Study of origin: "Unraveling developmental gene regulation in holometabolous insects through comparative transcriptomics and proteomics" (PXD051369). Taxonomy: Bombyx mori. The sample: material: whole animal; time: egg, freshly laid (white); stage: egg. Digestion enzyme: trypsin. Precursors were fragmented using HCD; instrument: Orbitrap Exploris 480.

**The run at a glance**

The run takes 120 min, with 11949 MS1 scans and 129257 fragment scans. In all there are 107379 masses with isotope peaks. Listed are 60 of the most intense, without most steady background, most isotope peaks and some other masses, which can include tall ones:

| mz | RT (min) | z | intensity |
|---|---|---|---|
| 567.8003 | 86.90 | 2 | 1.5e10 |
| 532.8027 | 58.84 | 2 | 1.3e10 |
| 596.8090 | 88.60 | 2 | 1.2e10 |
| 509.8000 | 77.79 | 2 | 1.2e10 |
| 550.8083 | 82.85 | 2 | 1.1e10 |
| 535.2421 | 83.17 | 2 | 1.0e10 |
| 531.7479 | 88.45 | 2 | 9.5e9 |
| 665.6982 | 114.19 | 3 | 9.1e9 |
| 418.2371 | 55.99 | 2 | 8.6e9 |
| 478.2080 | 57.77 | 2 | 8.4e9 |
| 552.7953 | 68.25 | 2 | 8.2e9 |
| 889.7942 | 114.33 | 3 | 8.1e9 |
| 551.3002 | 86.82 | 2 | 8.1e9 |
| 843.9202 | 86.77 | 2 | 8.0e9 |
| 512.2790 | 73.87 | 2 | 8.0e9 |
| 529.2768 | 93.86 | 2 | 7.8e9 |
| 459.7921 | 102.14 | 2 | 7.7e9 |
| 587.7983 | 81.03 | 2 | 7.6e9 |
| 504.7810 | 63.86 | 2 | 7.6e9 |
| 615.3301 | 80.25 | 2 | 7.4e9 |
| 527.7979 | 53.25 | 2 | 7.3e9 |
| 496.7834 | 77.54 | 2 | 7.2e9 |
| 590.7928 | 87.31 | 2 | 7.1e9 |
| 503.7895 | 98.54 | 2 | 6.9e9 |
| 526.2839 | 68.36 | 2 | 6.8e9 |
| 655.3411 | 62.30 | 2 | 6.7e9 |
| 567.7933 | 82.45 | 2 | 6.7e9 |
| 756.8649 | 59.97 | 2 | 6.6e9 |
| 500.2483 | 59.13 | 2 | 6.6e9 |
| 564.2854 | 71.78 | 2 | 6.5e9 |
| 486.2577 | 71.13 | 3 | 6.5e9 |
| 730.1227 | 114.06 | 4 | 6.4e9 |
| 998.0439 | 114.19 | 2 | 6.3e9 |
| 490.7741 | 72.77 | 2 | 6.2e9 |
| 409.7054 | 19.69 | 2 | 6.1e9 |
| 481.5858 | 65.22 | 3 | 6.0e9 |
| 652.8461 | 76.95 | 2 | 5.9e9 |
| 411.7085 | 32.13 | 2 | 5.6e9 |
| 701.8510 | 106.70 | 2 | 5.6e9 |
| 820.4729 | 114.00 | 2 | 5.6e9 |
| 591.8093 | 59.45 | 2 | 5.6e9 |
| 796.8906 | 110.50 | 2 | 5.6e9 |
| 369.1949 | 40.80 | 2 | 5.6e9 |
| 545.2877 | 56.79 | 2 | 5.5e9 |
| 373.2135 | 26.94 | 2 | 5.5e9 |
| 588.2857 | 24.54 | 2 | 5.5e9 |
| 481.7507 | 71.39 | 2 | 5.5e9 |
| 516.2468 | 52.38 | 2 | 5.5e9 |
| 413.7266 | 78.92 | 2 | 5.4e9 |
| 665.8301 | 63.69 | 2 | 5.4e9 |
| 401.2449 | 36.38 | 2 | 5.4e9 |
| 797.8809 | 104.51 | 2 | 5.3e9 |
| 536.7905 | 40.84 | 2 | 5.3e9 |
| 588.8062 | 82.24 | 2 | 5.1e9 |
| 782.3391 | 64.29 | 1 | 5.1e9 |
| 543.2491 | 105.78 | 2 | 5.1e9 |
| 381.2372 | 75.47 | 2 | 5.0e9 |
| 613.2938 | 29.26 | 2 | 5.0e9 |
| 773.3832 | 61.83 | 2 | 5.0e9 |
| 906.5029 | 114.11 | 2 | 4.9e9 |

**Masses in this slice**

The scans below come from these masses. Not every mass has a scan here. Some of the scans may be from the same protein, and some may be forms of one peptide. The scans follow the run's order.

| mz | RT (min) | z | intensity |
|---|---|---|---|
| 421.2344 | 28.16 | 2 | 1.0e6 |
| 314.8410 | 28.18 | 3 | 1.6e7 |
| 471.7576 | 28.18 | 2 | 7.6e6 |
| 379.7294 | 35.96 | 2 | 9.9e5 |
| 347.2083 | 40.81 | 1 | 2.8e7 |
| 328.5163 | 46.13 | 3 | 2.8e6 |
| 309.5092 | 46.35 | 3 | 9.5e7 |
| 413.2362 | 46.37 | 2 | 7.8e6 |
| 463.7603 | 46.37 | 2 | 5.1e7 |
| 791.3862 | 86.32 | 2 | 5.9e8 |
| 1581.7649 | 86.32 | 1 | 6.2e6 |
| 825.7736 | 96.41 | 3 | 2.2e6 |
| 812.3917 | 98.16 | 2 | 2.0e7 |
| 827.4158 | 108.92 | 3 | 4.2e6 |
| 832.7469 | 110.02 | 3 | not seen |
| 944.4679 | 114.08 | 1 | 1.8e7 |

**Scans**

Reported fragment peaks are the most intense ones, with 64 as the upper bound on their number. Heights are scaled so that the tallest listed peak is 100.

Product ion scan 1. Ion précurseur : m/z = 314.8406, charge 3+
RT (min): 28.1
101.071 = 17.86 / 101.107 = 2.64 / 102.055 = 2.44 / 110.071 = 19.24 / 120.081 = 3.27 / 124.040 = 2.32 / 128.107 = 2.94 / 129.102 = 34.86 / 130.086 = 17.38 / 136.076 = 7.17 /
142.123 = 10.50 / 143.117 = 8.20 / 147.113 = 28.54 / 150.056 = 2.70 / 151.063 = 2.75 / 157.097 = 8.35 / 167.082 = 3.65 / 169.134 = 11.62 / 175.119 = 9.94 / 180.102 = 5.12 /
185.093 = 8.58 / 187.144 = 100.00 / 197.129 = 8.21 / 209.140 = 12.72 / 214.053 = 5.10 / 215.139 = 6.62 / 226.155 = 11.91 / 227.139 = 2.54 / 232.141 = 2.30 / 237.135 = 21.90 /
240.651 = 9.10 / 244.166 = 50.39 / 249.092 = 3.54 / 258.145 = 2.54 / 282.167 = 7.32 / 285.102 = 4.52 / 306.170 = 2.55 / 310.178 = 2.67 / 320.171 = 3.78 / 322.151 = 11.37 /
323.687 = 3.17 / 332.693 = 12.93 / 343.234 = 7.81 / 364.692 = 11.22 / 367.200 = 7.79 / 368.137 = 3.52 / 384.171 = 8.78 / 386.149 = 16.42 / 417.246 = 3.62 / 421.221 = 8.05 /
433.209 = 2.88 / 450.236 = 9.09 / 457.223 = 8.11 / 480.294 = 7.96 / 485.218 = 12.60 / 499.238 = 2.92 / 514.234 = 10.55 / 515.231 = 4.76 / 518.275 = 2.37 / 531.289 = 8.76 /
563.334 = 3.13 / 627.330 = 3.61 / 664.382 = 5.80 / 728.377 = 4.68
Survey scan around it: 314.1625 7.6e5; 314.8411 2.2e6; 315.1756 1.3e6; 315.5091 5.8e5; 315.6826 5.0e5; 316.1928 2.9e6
Candidates, best first:
#1 TITM(+15.99)HVPK - 99%
Source protein: Mitochondrial aldehyde dehydrogenase (692889, Q2F5Y9)
Matched peaks:
* 101.107 = imm K
* 110.071 = imm H
* 129.102 = y1-H2O
* 130.086 = y1-NH3
* 147.113 = y1
* 187.144 = a2
* 197.129 = b2-H2O
* 209.140 = HV-CO internal
* 215.139 = b2
* 226.155 = y2-H2O
* 227.139 = y2-NH3
* 237.135 = HV internal
* 240.651 = y4^2
* 244.166 = y2
* 249.092 = TM(+15.99) internal
* 285.102 = M(+15.99)H internal
* 332.693 = y6-CH4SO^2
* 343.234 = y3
* 364.692 = y6^2
* 368.137 = TM(+15.99)H-H2O internal
* 384.171 = M(+15.99)HV internal
* 386.149 = TM(+15.99)H internal
* 480.294 = y4
* 485.218 = TM(+15.99)HV internal
* 499.238 = ITM(+15.99)H internal
* 563.334 = y5-CH4SO
* 627.330 = y5
* 664.382 = y6-CH4SO
* 728.377 = y6

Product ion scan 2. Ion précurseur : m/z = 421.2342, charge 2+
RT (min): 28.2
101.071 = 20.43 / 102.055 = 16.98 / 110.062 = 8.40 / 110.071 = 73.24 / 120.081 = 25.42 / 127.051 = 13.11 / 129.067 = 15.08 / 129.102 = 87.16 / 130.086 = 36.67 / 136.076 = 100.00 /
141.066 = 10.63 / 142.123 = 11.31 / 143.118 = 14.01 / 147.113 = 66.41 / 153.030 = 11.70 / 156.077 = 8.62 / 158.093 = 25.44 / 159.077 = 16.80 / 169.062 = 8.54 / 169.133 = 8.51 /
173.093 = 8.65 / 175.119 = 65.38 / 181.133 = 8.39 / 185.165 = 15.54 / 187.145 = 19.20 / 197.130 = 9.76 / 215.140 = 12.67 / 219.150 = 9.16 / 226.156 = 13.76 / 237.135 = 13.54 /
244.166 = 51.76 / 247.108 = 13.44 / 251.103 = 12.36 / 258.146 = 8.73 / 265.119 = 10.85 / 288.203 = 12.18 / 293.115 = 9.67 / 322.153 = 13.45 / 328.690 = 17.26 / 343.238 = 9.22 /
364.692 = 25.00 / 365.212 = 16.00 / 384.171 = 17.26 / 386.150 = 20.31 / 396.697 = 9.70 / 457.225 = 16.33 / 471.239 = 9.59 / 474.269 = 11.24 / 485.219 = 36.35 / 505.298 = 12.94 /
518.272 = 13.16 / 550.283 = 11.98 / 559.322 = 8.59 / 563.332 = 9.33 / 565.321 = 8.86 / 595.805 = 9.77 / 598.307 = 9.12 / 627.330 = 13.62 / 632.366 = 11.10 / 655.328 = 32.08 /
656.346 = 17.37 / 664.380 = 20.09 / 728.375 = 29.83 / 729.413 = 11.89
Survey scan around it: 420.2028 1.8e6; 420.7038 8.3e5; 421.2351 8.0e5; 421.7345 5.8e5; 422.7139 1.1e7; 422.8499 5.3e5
Compared with scan 1, the neutral mass is about 101.05 Da lighter. The two peak together, so the shorter may have broken off the longer in the ion source. Shared peaks include that scan's y1, y2, y3, y5, y6 and y6^2.
Candidates, best first:
#1 ITM(+15.99)HVPK - 90%
#2 ITMH(+15.99)VPK - 10%
Source protein: Mitochondrial aldehyde dehydrogenase (692889, Q2F5Y9)
Matched peaks, taking the likeliest candidate:
* 110.071 = imm H
* 129.102 = y1-H2O
* 130.086 = y1-NH3
* 147.113 = y1
* 187.145 = a2
* 197.130 = b2-H2O
* 215.140 = b2
* 226.156 = y2-H2O
* 244.166 = y2
* 343.238 = y3
* 364.692 = y6^2
* 384.171 = M(+15.99)HV internal
* 386.150 = TM(+15.99)H internal
* 485.219 = TM(+15.99)HV internal
* 563.332 = y5-CH4SO
* 598.307 = b5
* 627.330 = y5
* 664.380 = y6-CH4SO
* 728.375 = y6

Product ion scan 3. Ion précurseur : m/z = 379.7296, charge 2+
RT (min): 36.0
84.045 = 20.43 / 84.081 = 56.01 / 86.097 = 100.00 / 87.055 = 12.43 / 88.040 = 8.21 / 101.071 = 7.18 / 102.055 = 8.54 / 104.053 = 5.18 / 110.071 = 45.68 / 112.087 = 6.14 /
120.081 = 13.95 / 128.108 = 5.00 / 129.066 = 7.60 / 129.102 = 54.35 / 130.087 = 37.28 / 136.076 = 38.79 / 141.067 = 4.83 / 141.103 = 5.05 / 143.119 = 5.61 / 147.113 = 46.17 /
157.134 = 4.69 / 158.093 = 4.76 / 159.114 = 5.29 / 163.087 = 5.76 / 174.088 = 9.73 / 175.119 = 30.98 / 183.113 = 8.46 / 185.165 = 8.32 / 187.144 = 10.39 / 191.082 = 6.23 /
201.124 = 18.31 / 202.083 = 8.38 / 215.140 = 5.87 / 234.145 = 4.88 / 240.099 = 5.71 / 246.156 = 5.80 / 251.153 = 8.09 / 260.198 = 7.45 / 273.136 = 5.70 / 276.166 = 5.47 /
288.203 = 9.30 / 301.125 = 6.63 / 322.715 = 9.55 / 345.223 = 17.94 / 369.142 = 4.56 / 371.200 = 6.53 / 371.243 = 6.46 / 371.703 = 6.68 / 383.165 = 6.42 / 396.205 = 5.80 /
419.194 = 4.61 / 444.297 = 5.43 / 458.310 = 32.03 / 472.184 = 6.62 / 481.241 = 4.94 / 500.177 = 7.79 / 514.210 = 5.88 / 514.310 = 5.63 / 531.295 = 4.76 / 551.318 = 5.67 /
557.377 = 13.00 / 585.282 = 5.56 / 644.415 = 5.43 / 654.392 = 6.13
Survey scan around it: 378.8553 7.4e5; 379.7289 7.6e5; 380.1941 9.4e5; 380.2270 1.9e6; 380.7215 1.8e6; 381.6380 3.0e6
Candidates, best first:
#1 NSVIVAR - 95%
Source protein: Ribose-phosphate pyrophosphokinase N-terminal domain-containing protein (A0A8R2R3C2)
Matched peaks:
* 86.097 = imm L/I
* 87.055 = a1
* 112.087 = imm R-NH3
* 158.093 = y1-NH3
* 174.088 = a2
* 175.119 = y1
* 202.083 = b2
* 246.156 = y2
* 345.223 = y3
* 458.310 = y4
* 557.377 = y5
* 644.415 = y6

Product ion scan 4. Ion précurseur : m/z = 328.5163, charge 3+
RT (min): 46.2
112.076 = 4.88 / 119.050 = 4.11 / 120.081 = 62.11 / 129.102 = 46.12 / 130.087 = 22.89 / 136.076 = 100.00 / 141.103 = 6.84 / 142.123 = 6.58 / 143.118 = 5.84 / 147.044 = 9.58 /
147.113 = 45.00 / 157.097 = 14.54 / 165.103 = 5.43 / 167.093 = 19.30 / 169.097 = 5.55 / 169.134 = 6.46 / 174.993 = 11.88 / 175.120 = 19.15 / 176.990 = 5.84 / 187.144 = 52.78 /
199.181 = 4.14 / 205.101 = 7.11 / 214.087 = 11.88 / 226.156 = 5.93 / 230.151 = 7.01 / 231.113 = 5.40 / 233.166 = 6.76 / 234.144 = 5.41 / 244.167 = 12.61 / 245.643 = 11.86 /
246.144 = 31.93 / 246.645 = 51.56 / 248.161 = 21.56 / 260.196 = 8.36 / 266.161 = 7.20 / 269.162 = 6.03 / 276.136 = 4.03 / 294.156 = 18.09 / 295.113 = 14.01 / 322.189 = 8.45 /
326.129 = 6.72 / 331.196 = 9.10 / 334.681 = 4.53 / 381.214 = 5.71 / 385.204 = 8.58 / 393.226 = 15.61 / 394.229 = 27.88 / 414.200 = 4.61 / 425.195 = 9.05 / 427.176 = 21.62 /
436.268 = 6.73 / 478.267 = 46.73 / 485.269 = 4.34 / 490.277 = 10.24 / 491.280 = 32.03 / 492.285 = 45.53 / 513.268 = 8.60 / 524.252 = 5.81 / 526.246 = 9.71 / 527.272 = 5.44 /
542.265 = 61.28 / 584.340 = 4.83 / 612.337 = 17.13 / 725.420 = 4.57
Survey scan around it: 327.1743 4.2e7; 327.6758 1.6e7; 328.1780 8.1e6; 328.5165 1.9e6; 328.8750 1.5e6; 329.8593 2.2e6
Candidates, best first:
#1 TITMH(+57.02)VPK - 35%
Source protein: Mitochondrial aldehyde dehydrogenase (692889, Q2F5Y9), if the peptide is right
Matched peaks:
* 129.102 = y1-H2O
* 130.087 = y1-NH3
* 147.113 = y1
* 187.144 = a2
* 226.156 = y2-H2O
* 244.167 = y2
* 269.162 = y4^2
* 334.681 = y5^2
* 385.204 = y6^2

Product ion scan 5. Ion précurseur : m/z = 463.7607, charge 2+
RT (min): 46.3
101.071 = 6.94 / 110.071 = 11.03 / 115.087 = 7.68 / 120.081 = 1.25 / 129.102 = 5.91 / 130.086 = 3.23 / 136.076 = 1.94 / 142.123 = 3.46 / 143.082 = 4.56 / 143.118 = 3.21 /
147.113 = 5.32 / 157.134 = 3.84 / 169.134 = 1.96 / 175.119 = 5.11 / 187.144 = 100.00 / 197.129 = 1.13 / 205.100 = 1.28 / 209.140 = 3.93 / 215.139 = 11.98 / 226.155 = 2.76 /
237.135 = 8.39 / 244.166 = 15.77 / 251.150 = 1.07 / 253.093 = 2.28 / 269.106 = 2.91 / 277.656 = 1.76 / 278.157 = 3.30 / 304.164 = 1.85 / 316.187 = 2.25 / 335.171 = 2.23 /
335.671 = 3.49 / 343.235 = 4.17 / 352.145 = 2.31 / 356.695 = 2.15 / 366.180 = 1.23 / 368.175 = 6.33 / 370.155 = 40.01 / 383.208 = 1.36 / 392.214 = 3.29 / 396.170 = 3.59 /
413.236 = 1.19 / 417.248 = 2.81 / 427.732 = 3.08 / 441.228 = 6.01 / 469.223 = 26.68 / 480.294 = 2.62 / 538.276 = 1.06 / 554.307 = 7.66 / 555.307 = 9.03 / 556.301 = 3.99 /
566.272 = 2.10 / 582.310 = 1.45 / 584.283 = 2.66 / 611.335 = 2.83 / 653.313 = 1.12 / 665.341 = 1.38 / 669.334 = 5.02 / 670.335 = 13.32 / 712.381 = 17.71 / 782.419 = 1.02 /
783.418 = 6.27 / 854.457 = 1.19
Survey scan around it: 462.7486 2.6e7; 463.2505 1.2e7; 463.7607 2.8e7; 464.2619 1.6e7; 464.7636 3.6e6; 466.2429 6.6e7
Compared with scan 1, the neutral mass is about 15.99 Da lighter. Recurring here: that scan's b2, y1, y2, y3 and y4. Moved by the same mass, divided by the ion's charge: that scan's y5 to 611.335, y6 to 712.381, y6^2 to 356.695.
Candidates, best first:
#1 TITMHVPK - 99%
Source protein: Mitochondrial aldehyde dehydrogenase (692889, Q2F5Y9)
Matched peaks:
* 110.071 = imm H
* 129.102 = y1-H2O
* 130.086 = y1-NH3
* 147.113 = y1
* 187.144 = a2
* 197.129 = b2-H2O
* 209.140 = HV-CO internal
* 215.139 = b2
* 226.155 = y2-H2O
* 237.135 = HV internal
* 244.166 = y2
* 269.106 = MH internal
* 316.187 = b3
* 343.235 = y3
* 352.145 = TMH-H2O internal
* 356.695 = y6^2
* 368.175 = MHV internal
* 370.155 = TMH internal
* 413.236 = y7^2
* 469.223 = TMHV internal
* 480.294 = y4
* 566.272 = b5-H2O
* 584.283 = b5
* 611.335 = y5
* 665.341 = b6-H2O
* 712.381 = y6

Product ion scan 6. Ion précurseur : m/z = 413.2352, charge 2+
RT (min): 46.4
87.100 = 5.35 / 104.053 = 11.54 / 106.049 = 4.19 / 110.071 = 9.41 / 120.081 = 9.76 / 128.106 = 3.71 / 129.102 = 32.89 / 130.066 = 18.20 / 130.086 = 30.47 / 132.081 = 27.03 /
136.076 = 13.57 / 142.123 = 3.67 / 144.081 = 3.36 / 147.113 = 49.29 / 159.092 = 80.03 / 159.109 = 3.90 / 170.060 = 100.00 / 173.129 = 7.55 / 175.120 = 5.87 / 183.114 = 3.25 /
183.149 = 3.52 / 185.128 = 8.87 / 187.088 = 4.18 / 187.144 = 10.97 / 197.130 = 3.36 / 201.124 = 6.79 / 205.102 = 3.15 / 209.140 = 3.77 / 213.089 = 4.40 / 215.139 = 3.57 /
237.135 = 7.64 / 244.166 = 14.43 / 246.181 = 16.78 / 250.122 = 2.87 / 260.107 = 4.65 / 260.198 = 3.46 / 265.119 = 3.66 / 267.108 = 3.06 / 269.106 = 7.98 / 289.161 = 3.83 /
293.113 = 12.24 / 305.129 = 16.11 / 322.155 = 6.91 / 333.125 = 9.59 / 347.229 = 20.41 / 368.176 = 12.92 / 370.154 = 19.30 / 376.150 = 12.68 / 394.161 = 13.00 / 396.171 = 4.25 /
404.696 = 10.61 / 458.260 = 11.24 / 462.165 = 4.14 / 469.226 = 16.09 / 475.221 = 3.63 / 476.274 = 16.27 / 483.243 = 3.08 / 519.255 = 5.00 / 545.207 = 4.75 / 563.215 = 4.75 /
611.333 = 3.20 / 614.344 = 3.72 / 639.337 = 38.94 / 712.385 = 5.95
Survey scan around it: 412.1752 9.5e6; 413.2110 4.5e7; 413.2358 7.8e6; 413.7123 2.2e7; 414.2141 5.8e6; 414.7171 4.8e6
Relative to scan 2, this peptide measures about 16.00 Da lighter. Recurring here: that scan's b2, y1 and y2. Shifted by that mass: that scan's y5 to 611.333, y6 to 712.385.
Candidates, best first:
#1 ITMHVPK - 98%
Source protein: Mitochondrial aldehyde dehydrogenase (692889, Q2F5Y9)
Matched peaks:
* 104.053 = imm M
* 110.071 = imm H
* 129.102 = y1-H2O
* 130.086 = y1-NH3
* 147.113 = y1
* 187.144 = a2
* 197.130 = b2-H2O
* 215.139 = b2
* 244.166 = y2
* 483.243 = b4
* 611.333 = y5
* 712.385 = y6

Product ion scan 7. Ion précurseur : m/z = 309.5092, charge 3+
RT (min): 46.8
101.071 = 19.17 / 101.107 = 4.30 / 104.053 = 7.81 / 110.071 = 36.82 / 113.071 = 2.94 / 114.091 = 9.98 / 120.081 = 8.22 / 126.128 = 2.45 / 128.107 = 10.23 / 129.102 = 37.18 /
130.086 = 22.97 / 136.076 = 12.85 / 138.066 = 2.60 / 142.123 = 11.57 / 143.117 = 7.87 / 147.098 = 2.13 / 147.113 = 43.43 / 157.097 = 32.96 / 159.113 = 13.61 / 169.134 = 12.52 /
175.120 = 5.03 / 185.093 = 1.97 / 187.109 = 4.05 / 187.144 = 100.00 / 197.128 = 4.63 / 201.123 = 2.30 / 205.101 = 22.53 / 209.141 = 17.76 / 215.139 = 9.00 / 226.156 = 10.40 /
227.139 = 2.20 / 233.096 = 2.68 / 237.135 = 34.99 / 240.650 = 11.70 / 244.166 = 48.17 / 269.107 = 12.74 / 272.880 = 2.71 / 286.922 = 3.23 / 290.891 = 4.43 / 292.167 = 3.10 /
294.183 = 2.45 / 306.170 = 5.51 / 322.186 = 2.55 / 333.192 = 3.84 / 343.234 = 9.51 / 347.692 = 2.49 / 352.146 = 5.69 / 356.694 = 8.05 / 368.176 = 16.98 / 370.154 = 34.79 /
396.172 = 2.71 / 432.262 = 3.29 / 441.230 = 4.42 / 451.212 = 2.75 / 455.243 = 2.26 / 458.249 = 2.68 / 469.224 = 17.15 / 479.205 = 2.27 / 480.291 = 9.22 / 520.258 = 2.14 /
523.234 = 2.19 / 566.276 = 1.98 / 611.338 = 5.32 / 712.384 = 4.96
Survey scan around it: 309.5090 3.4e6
Same neutral mass as scan 5, in a different charge state and at about the same time. The peaks in common include that scan's b2, y1, y2, y3, y4, y5, y6 and y6^2.
Candidates, best first:
#1 TITMHVPK - 99%
Source protein: Mitochondrial aldehyde dehydrogenase (692889, Q2F5Y9)
Matched peaks:
* 101.107 = imm K
* 104.053 = imm M
* 110.071 = imm H
* 129.102 = y1-H2O
* 130.086 = y1-NH3
* 147.113 = y1
* 187.144 = a2
* 197.128 = b2-H2O
* 205.101 = TM-CO internal
* 209.141 = HV-CO internal
* 215.139 = b2
* 226.156 = y2-H2O
* 227.139 = y2-NH3
* 233.096 = TM internal
* 237.135 = HV internal
* 240.650 = y4^2
* 244.166 = y2
* 269.107 = MH internal
* 306.170 = y5^2
* 343.234 = y3
* 347.692 = y6-H2O^2
* 352.146 = TMH-H2O internal
* 356.694 = y6^2
* 368.176 = MHV internal
* 370.154 = TMH internal
* 469.224 = TMHV internal
* 480.291 = y4
* 566.276 = b5-H2O
* 611.338 = y5
* 712.384 = y6

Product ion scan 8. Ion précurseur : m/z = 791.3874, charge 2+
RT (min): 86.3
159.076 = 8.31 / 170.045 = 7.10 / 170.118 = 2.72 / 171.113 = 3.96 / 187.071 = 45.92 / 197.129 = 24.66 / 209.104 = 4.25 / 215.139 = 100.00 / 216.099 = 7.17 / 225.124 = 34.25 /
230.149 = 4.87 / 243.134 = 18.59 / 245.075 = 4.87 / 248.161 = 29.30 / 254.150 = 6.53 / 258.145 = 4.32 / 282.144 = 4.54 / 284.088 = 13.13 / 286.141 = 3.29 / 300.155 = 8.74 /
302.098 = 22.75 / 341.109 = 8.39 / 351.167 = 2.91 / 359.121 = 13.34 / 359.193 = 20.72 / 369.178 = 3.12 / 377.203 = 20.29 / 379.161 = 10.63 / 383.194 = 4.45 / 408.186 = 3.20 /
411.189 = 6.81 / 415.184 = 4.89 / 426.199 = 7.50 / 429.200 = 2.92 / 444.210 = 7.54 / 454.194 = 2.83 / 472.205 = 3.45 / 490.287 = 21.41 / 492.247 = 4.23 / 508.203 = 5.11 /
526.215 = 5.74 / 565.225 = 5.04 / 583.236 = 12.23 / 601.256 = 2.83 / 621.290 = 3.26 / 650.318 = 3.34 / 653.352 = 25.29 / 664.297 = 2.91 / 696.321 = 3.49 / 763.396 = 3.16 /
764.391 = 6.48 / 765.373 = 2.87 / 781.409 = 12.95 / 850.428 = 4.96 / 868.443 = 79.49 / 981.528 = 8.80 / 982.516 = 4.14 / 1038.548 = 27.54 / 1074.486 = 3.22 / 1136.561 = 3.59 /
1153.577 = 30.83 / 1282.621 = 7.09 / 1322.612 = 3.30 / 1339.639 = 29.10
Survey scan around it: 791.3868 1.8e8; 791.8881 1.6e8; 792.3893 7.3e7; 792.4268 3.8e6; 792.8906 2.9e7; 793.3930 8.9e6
Candidates, best first:
#1 ELGEDGISQYLETK - 99%
Source protein: Mitochondrial aldehyde dehydrogenase (692889, Q2F5Y9)
Matched peaks:
* 159.076 = GE-CO internal
* 171.113 = LG internal
* 187.071 = GE internal
* 215.139 = a2
* 216.099 = SQ internal
* 225.124 = b2-H2O
* 230.149 = y2-H2O
* 243.134 = b2
* 245.075 = ED internal
* 248.161 = y2
* 258.145 = GIS internal
* 282.144 = b3-H2O
* 284.088 = GED-H2O internal
* 286.141 = DGI internal
* 300.155 = b3
* 302.098 = GED internal
* 359.121 = GEDG internal
* 359.193 = y3-H2O
* 377.203 = y3
* 379.161 = SQY internal
* 411.189 = b4-H2O
* 415.184 = LGED internal
* 429.200 = b4
* 490.287 = y4
* 492.247 = ISQY internal
* 526.215 = b5-H2O
* 583.236 = b6-H2O
* 653.352 = y5
* 696.321 = b7-H2O
* 763.396 = y6-H2O
* 781.409 = y6
* 850.428 = y7-H2O
* 868.443 = y7
* 981.528 = y8
* 1038.548 = y9
* 1153.577 = y10
* 1282.621 = y11
* 1322.612 = y12-NH3
* 1339.639 = y12

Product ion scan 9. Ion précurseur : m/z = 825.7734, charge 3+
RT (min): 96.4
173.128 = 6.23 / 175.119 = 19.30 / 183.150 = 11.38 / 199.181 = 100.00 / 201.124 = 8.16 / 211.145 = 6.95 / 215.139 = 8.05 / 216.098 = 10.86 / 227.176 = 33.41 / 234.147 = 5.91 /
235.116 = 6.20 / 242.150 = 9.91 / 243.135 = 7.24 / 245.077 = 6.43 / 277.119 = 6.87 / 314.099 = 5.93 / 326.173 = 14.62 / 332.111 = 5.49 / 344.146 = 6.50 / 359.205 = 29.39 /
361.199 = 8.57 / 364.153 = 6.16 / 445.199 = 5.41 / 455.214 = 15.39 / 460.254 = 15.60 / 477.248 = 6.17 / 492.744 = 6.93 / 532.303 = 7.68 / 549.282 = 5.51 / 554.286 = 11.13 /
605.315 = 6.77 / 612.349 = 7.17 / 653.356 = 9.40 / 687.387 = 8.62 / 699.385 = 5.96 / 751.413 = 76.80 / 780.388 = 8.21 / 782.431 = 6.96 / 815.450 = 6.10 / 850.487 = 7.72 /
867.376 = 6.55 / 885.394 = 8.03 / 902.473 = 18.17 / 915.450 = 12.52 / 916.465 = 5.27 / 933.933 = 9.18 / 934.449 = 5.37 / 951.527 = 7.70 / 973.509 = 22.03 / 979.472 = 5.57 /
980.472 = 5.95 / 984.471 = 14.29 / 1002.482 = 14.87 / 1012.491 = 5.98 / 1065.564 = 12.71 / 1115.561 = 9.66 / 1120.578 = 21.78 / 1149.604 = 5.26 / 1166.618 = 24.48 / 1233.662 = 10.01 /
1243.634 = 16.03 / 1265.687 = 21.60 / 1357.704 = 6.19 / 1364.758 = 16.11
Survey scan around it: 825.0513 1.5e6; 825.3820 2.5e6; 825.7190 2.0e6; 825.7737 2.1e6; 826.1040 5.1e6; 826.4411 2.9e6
Candidates, best first:
#1 LIEDSPIDEVVVTNTVPHELQK - 90%
Source protein: Ribose-phosphate pyrophosphokinase N-terminal domain-containing protein (A0A8R2R3C2)
Matched peaks:
* 199.181 = a2
* 227.176 = b2
* 314.099 = EDS-H2O internal
* 326.173 = PID internal
* 332.111 = EDS internal
* 344.146 = DEV internal
* 455.214 = PIDE internal
* 477.248 = PHEL internal
* 554.286 = PIDEV internal
* 653.356 = PIDEVV internal
* 751.413 = y6
* 850.487 = y7
* 902.473 = y16-NH3^2
* 951.527 = y8
* 1012.491 = b9
* 1065.564 = y9
* 1166.618 = y10
* 1265.687 = y11
* 1364.758 = y12

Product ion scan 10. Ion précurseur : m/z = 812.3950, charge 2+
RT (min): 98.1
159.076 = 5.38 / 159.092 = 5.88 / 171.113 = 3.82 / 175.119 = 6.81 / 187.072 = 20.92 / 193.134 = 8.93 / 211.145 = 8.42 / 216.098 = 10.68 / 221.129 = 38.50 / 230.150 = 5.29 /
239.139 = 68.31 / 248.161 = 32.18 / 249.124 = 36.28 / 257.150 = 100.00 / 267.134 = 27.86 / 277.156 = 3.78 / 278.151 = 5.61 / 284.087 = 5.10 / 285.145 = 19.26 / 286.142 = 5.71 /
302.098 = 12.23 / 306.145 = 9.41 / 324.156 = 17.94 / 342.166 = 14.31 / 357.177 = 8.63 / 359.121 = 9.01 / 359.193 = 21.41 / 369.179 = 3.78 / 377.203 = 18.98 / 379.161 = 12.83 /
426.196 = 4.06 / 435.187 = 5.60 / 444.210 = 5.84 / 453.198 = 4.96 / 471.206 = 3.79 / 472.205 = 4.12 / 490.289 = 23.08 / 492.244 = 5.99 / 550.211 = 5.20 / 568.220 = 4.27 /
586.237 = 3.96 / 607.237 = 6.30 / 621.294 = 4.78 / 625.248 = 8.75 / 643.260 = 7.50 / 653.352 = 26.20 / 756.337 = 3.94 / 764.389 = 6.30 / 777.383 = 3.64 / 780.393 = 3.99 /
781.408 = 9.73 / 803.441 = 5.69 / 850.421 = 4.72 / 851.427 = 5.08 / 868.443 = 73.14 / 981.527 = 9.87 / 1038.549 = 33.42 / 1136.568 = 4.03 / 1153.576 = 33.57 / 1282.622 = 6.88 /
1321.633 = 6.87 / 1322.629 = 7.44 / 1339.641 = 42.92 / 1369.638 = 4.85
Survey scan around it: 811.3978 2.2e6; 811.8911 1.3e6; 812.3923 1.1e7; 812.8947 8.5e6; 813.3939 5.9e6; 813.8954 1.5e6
Relative to scan 8, the neutral mass is about 42.02 Da heavier. Recurring here: that scan's y5, y6, y7, y8, y9, y10, y11 and y12. Shifted by that mass: scan 8's b2 to 285.145, b3 to 342.166, b4 to 471.206.
Candidates, best first:
#1 (+42.01)-ELGEDGISQYLETK - 60%
Source protein: Mitochondrial aldehyde dehydrogenase (692889, Q2F5Y9), if the peptide is right
Matched peaks:
* 159.076 = GE-CO internal
* 171.113 = LG internal
* 187.072 = GE internal
* 216.098 = SQ internal
* 230.150 = y2-H2O
* 248.161 = y2
* 257.150 = a2
* 267.134 = b2-H2O
* 277.156 = YL internal
* 284.087 = GED-H2O internal
* 285.145 = b2
* 286.142 = DGI internal
* 302.098 = GED internal
* 324.156 = b3-H2O
* 342.166 = b3
* 359.121 = GEDG internal
* 359.193 = y3-H2O
* 377.203 = y3
* 379.161 = SQY internal
* 453.198 = b4-H2O
* 471.206 = b4
* 490.289 = y4
* 492.244 = ISQY internal
* 586.237 = b5
* 625.248 = b6-H2O
* 643.260 = b6
* 653.352 = y5
* 756.337 = b7
* 764.389 = y6-NH3
* 781.408 = y6
* 868.443 = y7
* 981.527 = y8
* 1038.549 = y9
* 1153.576 = y10
* 1282.622 = y11
* 1321.633 = y12-H2O
* 1322.629 = y12-H2O M+1
* 1339.641 = y12

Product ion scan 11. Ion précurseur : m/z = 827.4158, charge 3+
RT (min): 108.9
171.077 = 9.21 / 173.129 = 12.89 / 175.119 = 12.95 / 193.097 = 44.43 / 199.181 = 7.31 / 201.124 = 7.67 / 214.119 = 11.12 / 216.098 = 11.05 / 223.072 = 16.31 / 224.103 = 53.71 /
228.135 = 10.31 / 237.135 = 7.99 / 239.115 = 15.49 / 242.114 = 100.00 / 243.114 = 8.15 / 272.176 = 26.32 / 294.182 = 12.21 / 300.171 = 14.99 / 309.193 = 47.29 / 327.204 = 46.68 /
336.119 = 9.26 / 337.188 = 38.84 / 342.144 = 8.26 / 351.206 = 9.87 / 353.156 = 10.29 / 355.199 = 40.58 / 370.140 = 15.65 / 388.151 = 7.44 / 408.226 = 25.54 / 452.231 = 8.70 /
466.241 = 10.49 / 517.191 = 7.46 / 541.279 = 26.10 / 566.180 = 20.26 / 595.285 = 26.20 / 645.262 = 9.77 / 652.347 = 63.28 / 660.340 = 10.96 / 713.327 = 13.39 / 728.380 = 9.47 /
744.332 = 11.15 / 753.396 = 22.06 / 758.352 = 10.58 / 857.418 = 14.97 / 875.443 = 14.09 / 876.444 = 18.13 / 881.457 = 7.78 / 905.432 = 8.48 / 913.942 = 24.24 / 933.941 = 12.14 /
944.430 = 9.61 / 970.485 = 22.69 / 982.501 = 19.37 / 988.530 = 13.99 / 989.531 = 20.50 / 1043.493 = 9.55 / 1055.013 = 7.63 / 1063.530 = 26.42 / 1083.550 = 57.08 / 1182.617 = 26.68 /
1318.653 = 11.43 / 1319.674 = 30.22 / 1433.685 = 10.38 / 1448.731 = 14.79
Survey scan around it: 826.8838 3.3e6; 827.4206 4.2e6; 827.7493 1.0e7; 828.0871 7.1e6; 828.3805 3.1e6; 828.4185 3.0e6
Candidates, best first:
#1 (+26.02)-AGSIWINTYEHVTTQTPFGGFK - 90%
Source protein: Mitochondrial aldehyde dehydrogenase (692889, Q2F5Y9)
Matched peaks:
* 173.129 = SI-CO internal
* 201.124 = SI internal
* 214.119 = a3
* 216.098 = NT internal
* 224.103 = b3-H2O
* 228.135 = IN internal
* 237.135 = HV internal
* 242.114 = b3
* 272.176 = IW-CO internal
* 294.182 = y2
* 300.171 = IW internal
* 327.204 = a4
* 337.188 = b4-H2O
* 351.206 = y3
* 355.199 = b4
* 408.226 = y4
* 541.279 = b5
* 652.347 = y6
* 660.340 = y12^2
* 753.396 = y7
* 881.457 = y8
* 905.432 = y16-NH3^2
* 913.942 = y16^2
* 970.485 = y17^2
* 982.501 = y9
* 1055.013 = y18-NH3^2
* 1063.530 = y18^2
* 1083.550 = y10
* 1182.617 = y11
* 1319.674 = y12
* 1448.731 = y13

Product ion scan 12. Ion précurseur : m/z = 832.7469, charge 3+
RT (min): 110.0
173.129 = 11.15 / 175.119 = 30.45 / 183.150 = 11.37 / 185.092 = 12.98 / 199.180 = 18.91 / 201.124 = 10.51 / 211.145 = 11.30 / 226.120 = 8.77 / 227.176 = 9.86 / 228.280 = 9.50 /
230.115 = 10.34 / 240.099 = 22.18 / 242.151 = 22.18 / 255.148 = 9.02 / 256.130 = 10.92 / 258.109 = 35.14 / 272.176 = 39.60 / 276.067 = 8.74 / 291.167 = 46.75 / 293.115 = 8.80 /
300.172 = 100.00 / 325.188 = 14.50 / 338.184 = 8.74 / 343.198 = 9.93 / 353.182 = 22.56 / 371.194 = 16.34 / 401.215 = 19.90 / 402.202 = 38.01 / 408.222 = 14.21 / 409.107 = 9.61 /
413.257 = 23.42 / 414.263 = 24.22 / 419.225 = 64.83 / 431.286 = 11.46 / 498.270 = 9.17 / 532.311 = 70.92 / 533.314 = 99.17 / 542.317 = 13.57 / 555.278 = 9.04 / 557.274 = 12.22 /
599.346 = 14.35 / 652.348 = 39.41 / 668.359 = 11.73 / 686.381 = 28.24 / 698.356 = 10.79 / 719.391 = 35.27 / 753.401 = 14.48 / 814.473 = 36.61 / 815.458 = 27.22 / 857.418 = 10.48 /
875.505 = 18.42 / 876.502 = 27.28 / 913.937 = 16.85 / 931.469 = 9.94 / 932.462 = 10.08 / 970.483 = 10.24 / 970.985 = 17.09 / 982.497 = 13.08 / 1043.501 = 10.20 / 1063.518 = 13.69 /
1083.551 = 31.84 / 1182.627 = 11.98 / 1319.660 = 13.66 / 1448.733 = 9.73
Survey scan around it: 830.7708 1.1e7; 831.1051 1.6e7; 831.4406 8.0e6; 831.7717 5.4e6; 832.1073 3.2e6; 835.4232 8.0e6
Relative to scan 11, this peptide measures about 15.99 Da heavier. The peaks in common include that scan's y9, y10, y11, y12, y13, y16^2, y17^2 and y18^2. Shifted by that mass: that scan's b3 to 258.109, b4 to 371.194, b5 to 557.274.
Candidates, best first:
#1 (+42.01)-AGSIWINTYEHVTTQTPFGGFK - 85%
Source protein: Mitochondrial aldehyde dehydrogenase (692889, Q2F5Y9)
Matched peaks:
* 230.115 = a3
* 240.099 = b3-H2O
* 258.109 = b3
* 338.184 = HVT internal
* 343.198 = a4
* 353.182 = b4-H2O
* 371.194 = b4
* 408.222 = y4
* 413.257 = IWI internal
* 557.274 = b5
* 652.348 = y6
* 753.401 = y7
* 913.937 = y16^2
* 970.483 = y17^2
* 970.985 = y17^2 M+1
* 982.497 = y9
* 1063.518 = y18^2
* 1083.551 = y10
* 1182.627 = y11
* 1319.660 = y12
* 1448.733 = y13

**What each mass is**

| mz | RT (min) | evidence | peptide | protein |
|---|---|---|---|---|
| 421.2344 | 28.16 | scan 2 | ITM(+15.99)HVPK (site uncertain) | Mitochondrial aldehyde dehydrogenase (Q2F5Y9) |
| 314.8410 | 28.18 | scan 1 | TITM(+15.99)HVPK | Mitochondrial aldehyde dehydrogenase (Q2F5Y9) |
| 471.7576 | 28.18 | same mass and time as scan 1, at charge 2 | TITM(+15.99)HVPK | Mitochondrial aldehyde dehydrogenase (Q2F5Y9) |
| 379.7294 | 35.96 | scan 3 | NSVIVAR | Ribose-phosphate pyrophosphokinase N-terminal domain-containing protein (A0A8R2R3C2) |
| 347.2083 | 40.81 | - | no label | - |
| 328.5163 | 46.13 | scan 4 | TITMH(+57.02)VPK (only a guess) | Mitochondrial aldehyde dehydrogenase (Q2F5Y9), if the peptide is right |
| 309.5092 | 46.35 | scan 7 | TITMHVPK | Mitochondrial aldehyde dehydrogenase (Q2F5Y9) |
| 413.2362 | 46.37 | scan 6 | ITMHVPK | Mitochondrial aldehyde dehydrogenase (Q2F5Y9) |
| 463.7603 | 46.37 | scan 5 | TITMHVPK | Mitochondrial aldehyde dehydrogenase (Q2F5Y9) |
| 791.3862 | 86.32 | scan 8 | ELGEDGISQYLETK | Mitochondrial aldehyde dehydrogenase (Q2F5Y9) |
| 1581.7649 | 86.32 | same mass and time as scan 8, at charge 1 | ELGEDGISQYLETK | Mitochondrial aldehyde dehydrogenase (Q2F5Y9) |
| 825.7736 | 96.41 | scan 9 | LIEDSPIDEVVVTNTVPHELQK | Ribose-phosphate pyrophosphokinase N-terminal domain-containing protein (A0A8R2R3C2) |
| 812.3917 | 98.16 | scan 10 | (+42.01)-ELGEDGISQYLETK (uncertain) | Mitochondrial aldehyde dehydrogenase (Q2F5Y9), if the peptide is right |
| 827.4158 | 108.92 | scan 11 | (+26.02)-AGSIWINTYEHVTTQTPFGGFK | Mitochondrial aldehyde dehydrogenase (Q2F5Y9) |
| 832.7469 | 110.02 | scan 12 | (+42.01)-AGSIWINTYEHVTTQTPFGGFK | Mitochondrial aldehyde dehydrogenase (Q2F5Y9) |
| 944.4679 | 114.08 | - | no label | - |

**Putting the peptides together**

- Scans 1, 2, 5, 6, 7, 8, 11 and 12: 4 peptides of Mitochondrial aldehyde dehydrogenase (692889, Q2F5Y9). These scans cover residues 435-456 and 463-484 of its 488 residues. Scans 4 and 10 may belong here too.
- Scans 3 and 9: 2 peptides of Ribose-phosphate pyrophosphokinase N-terminal domain-containing protein (A0A8R2R3C2). These scans cover residues 187-193 and 314-335 of its 374 residues.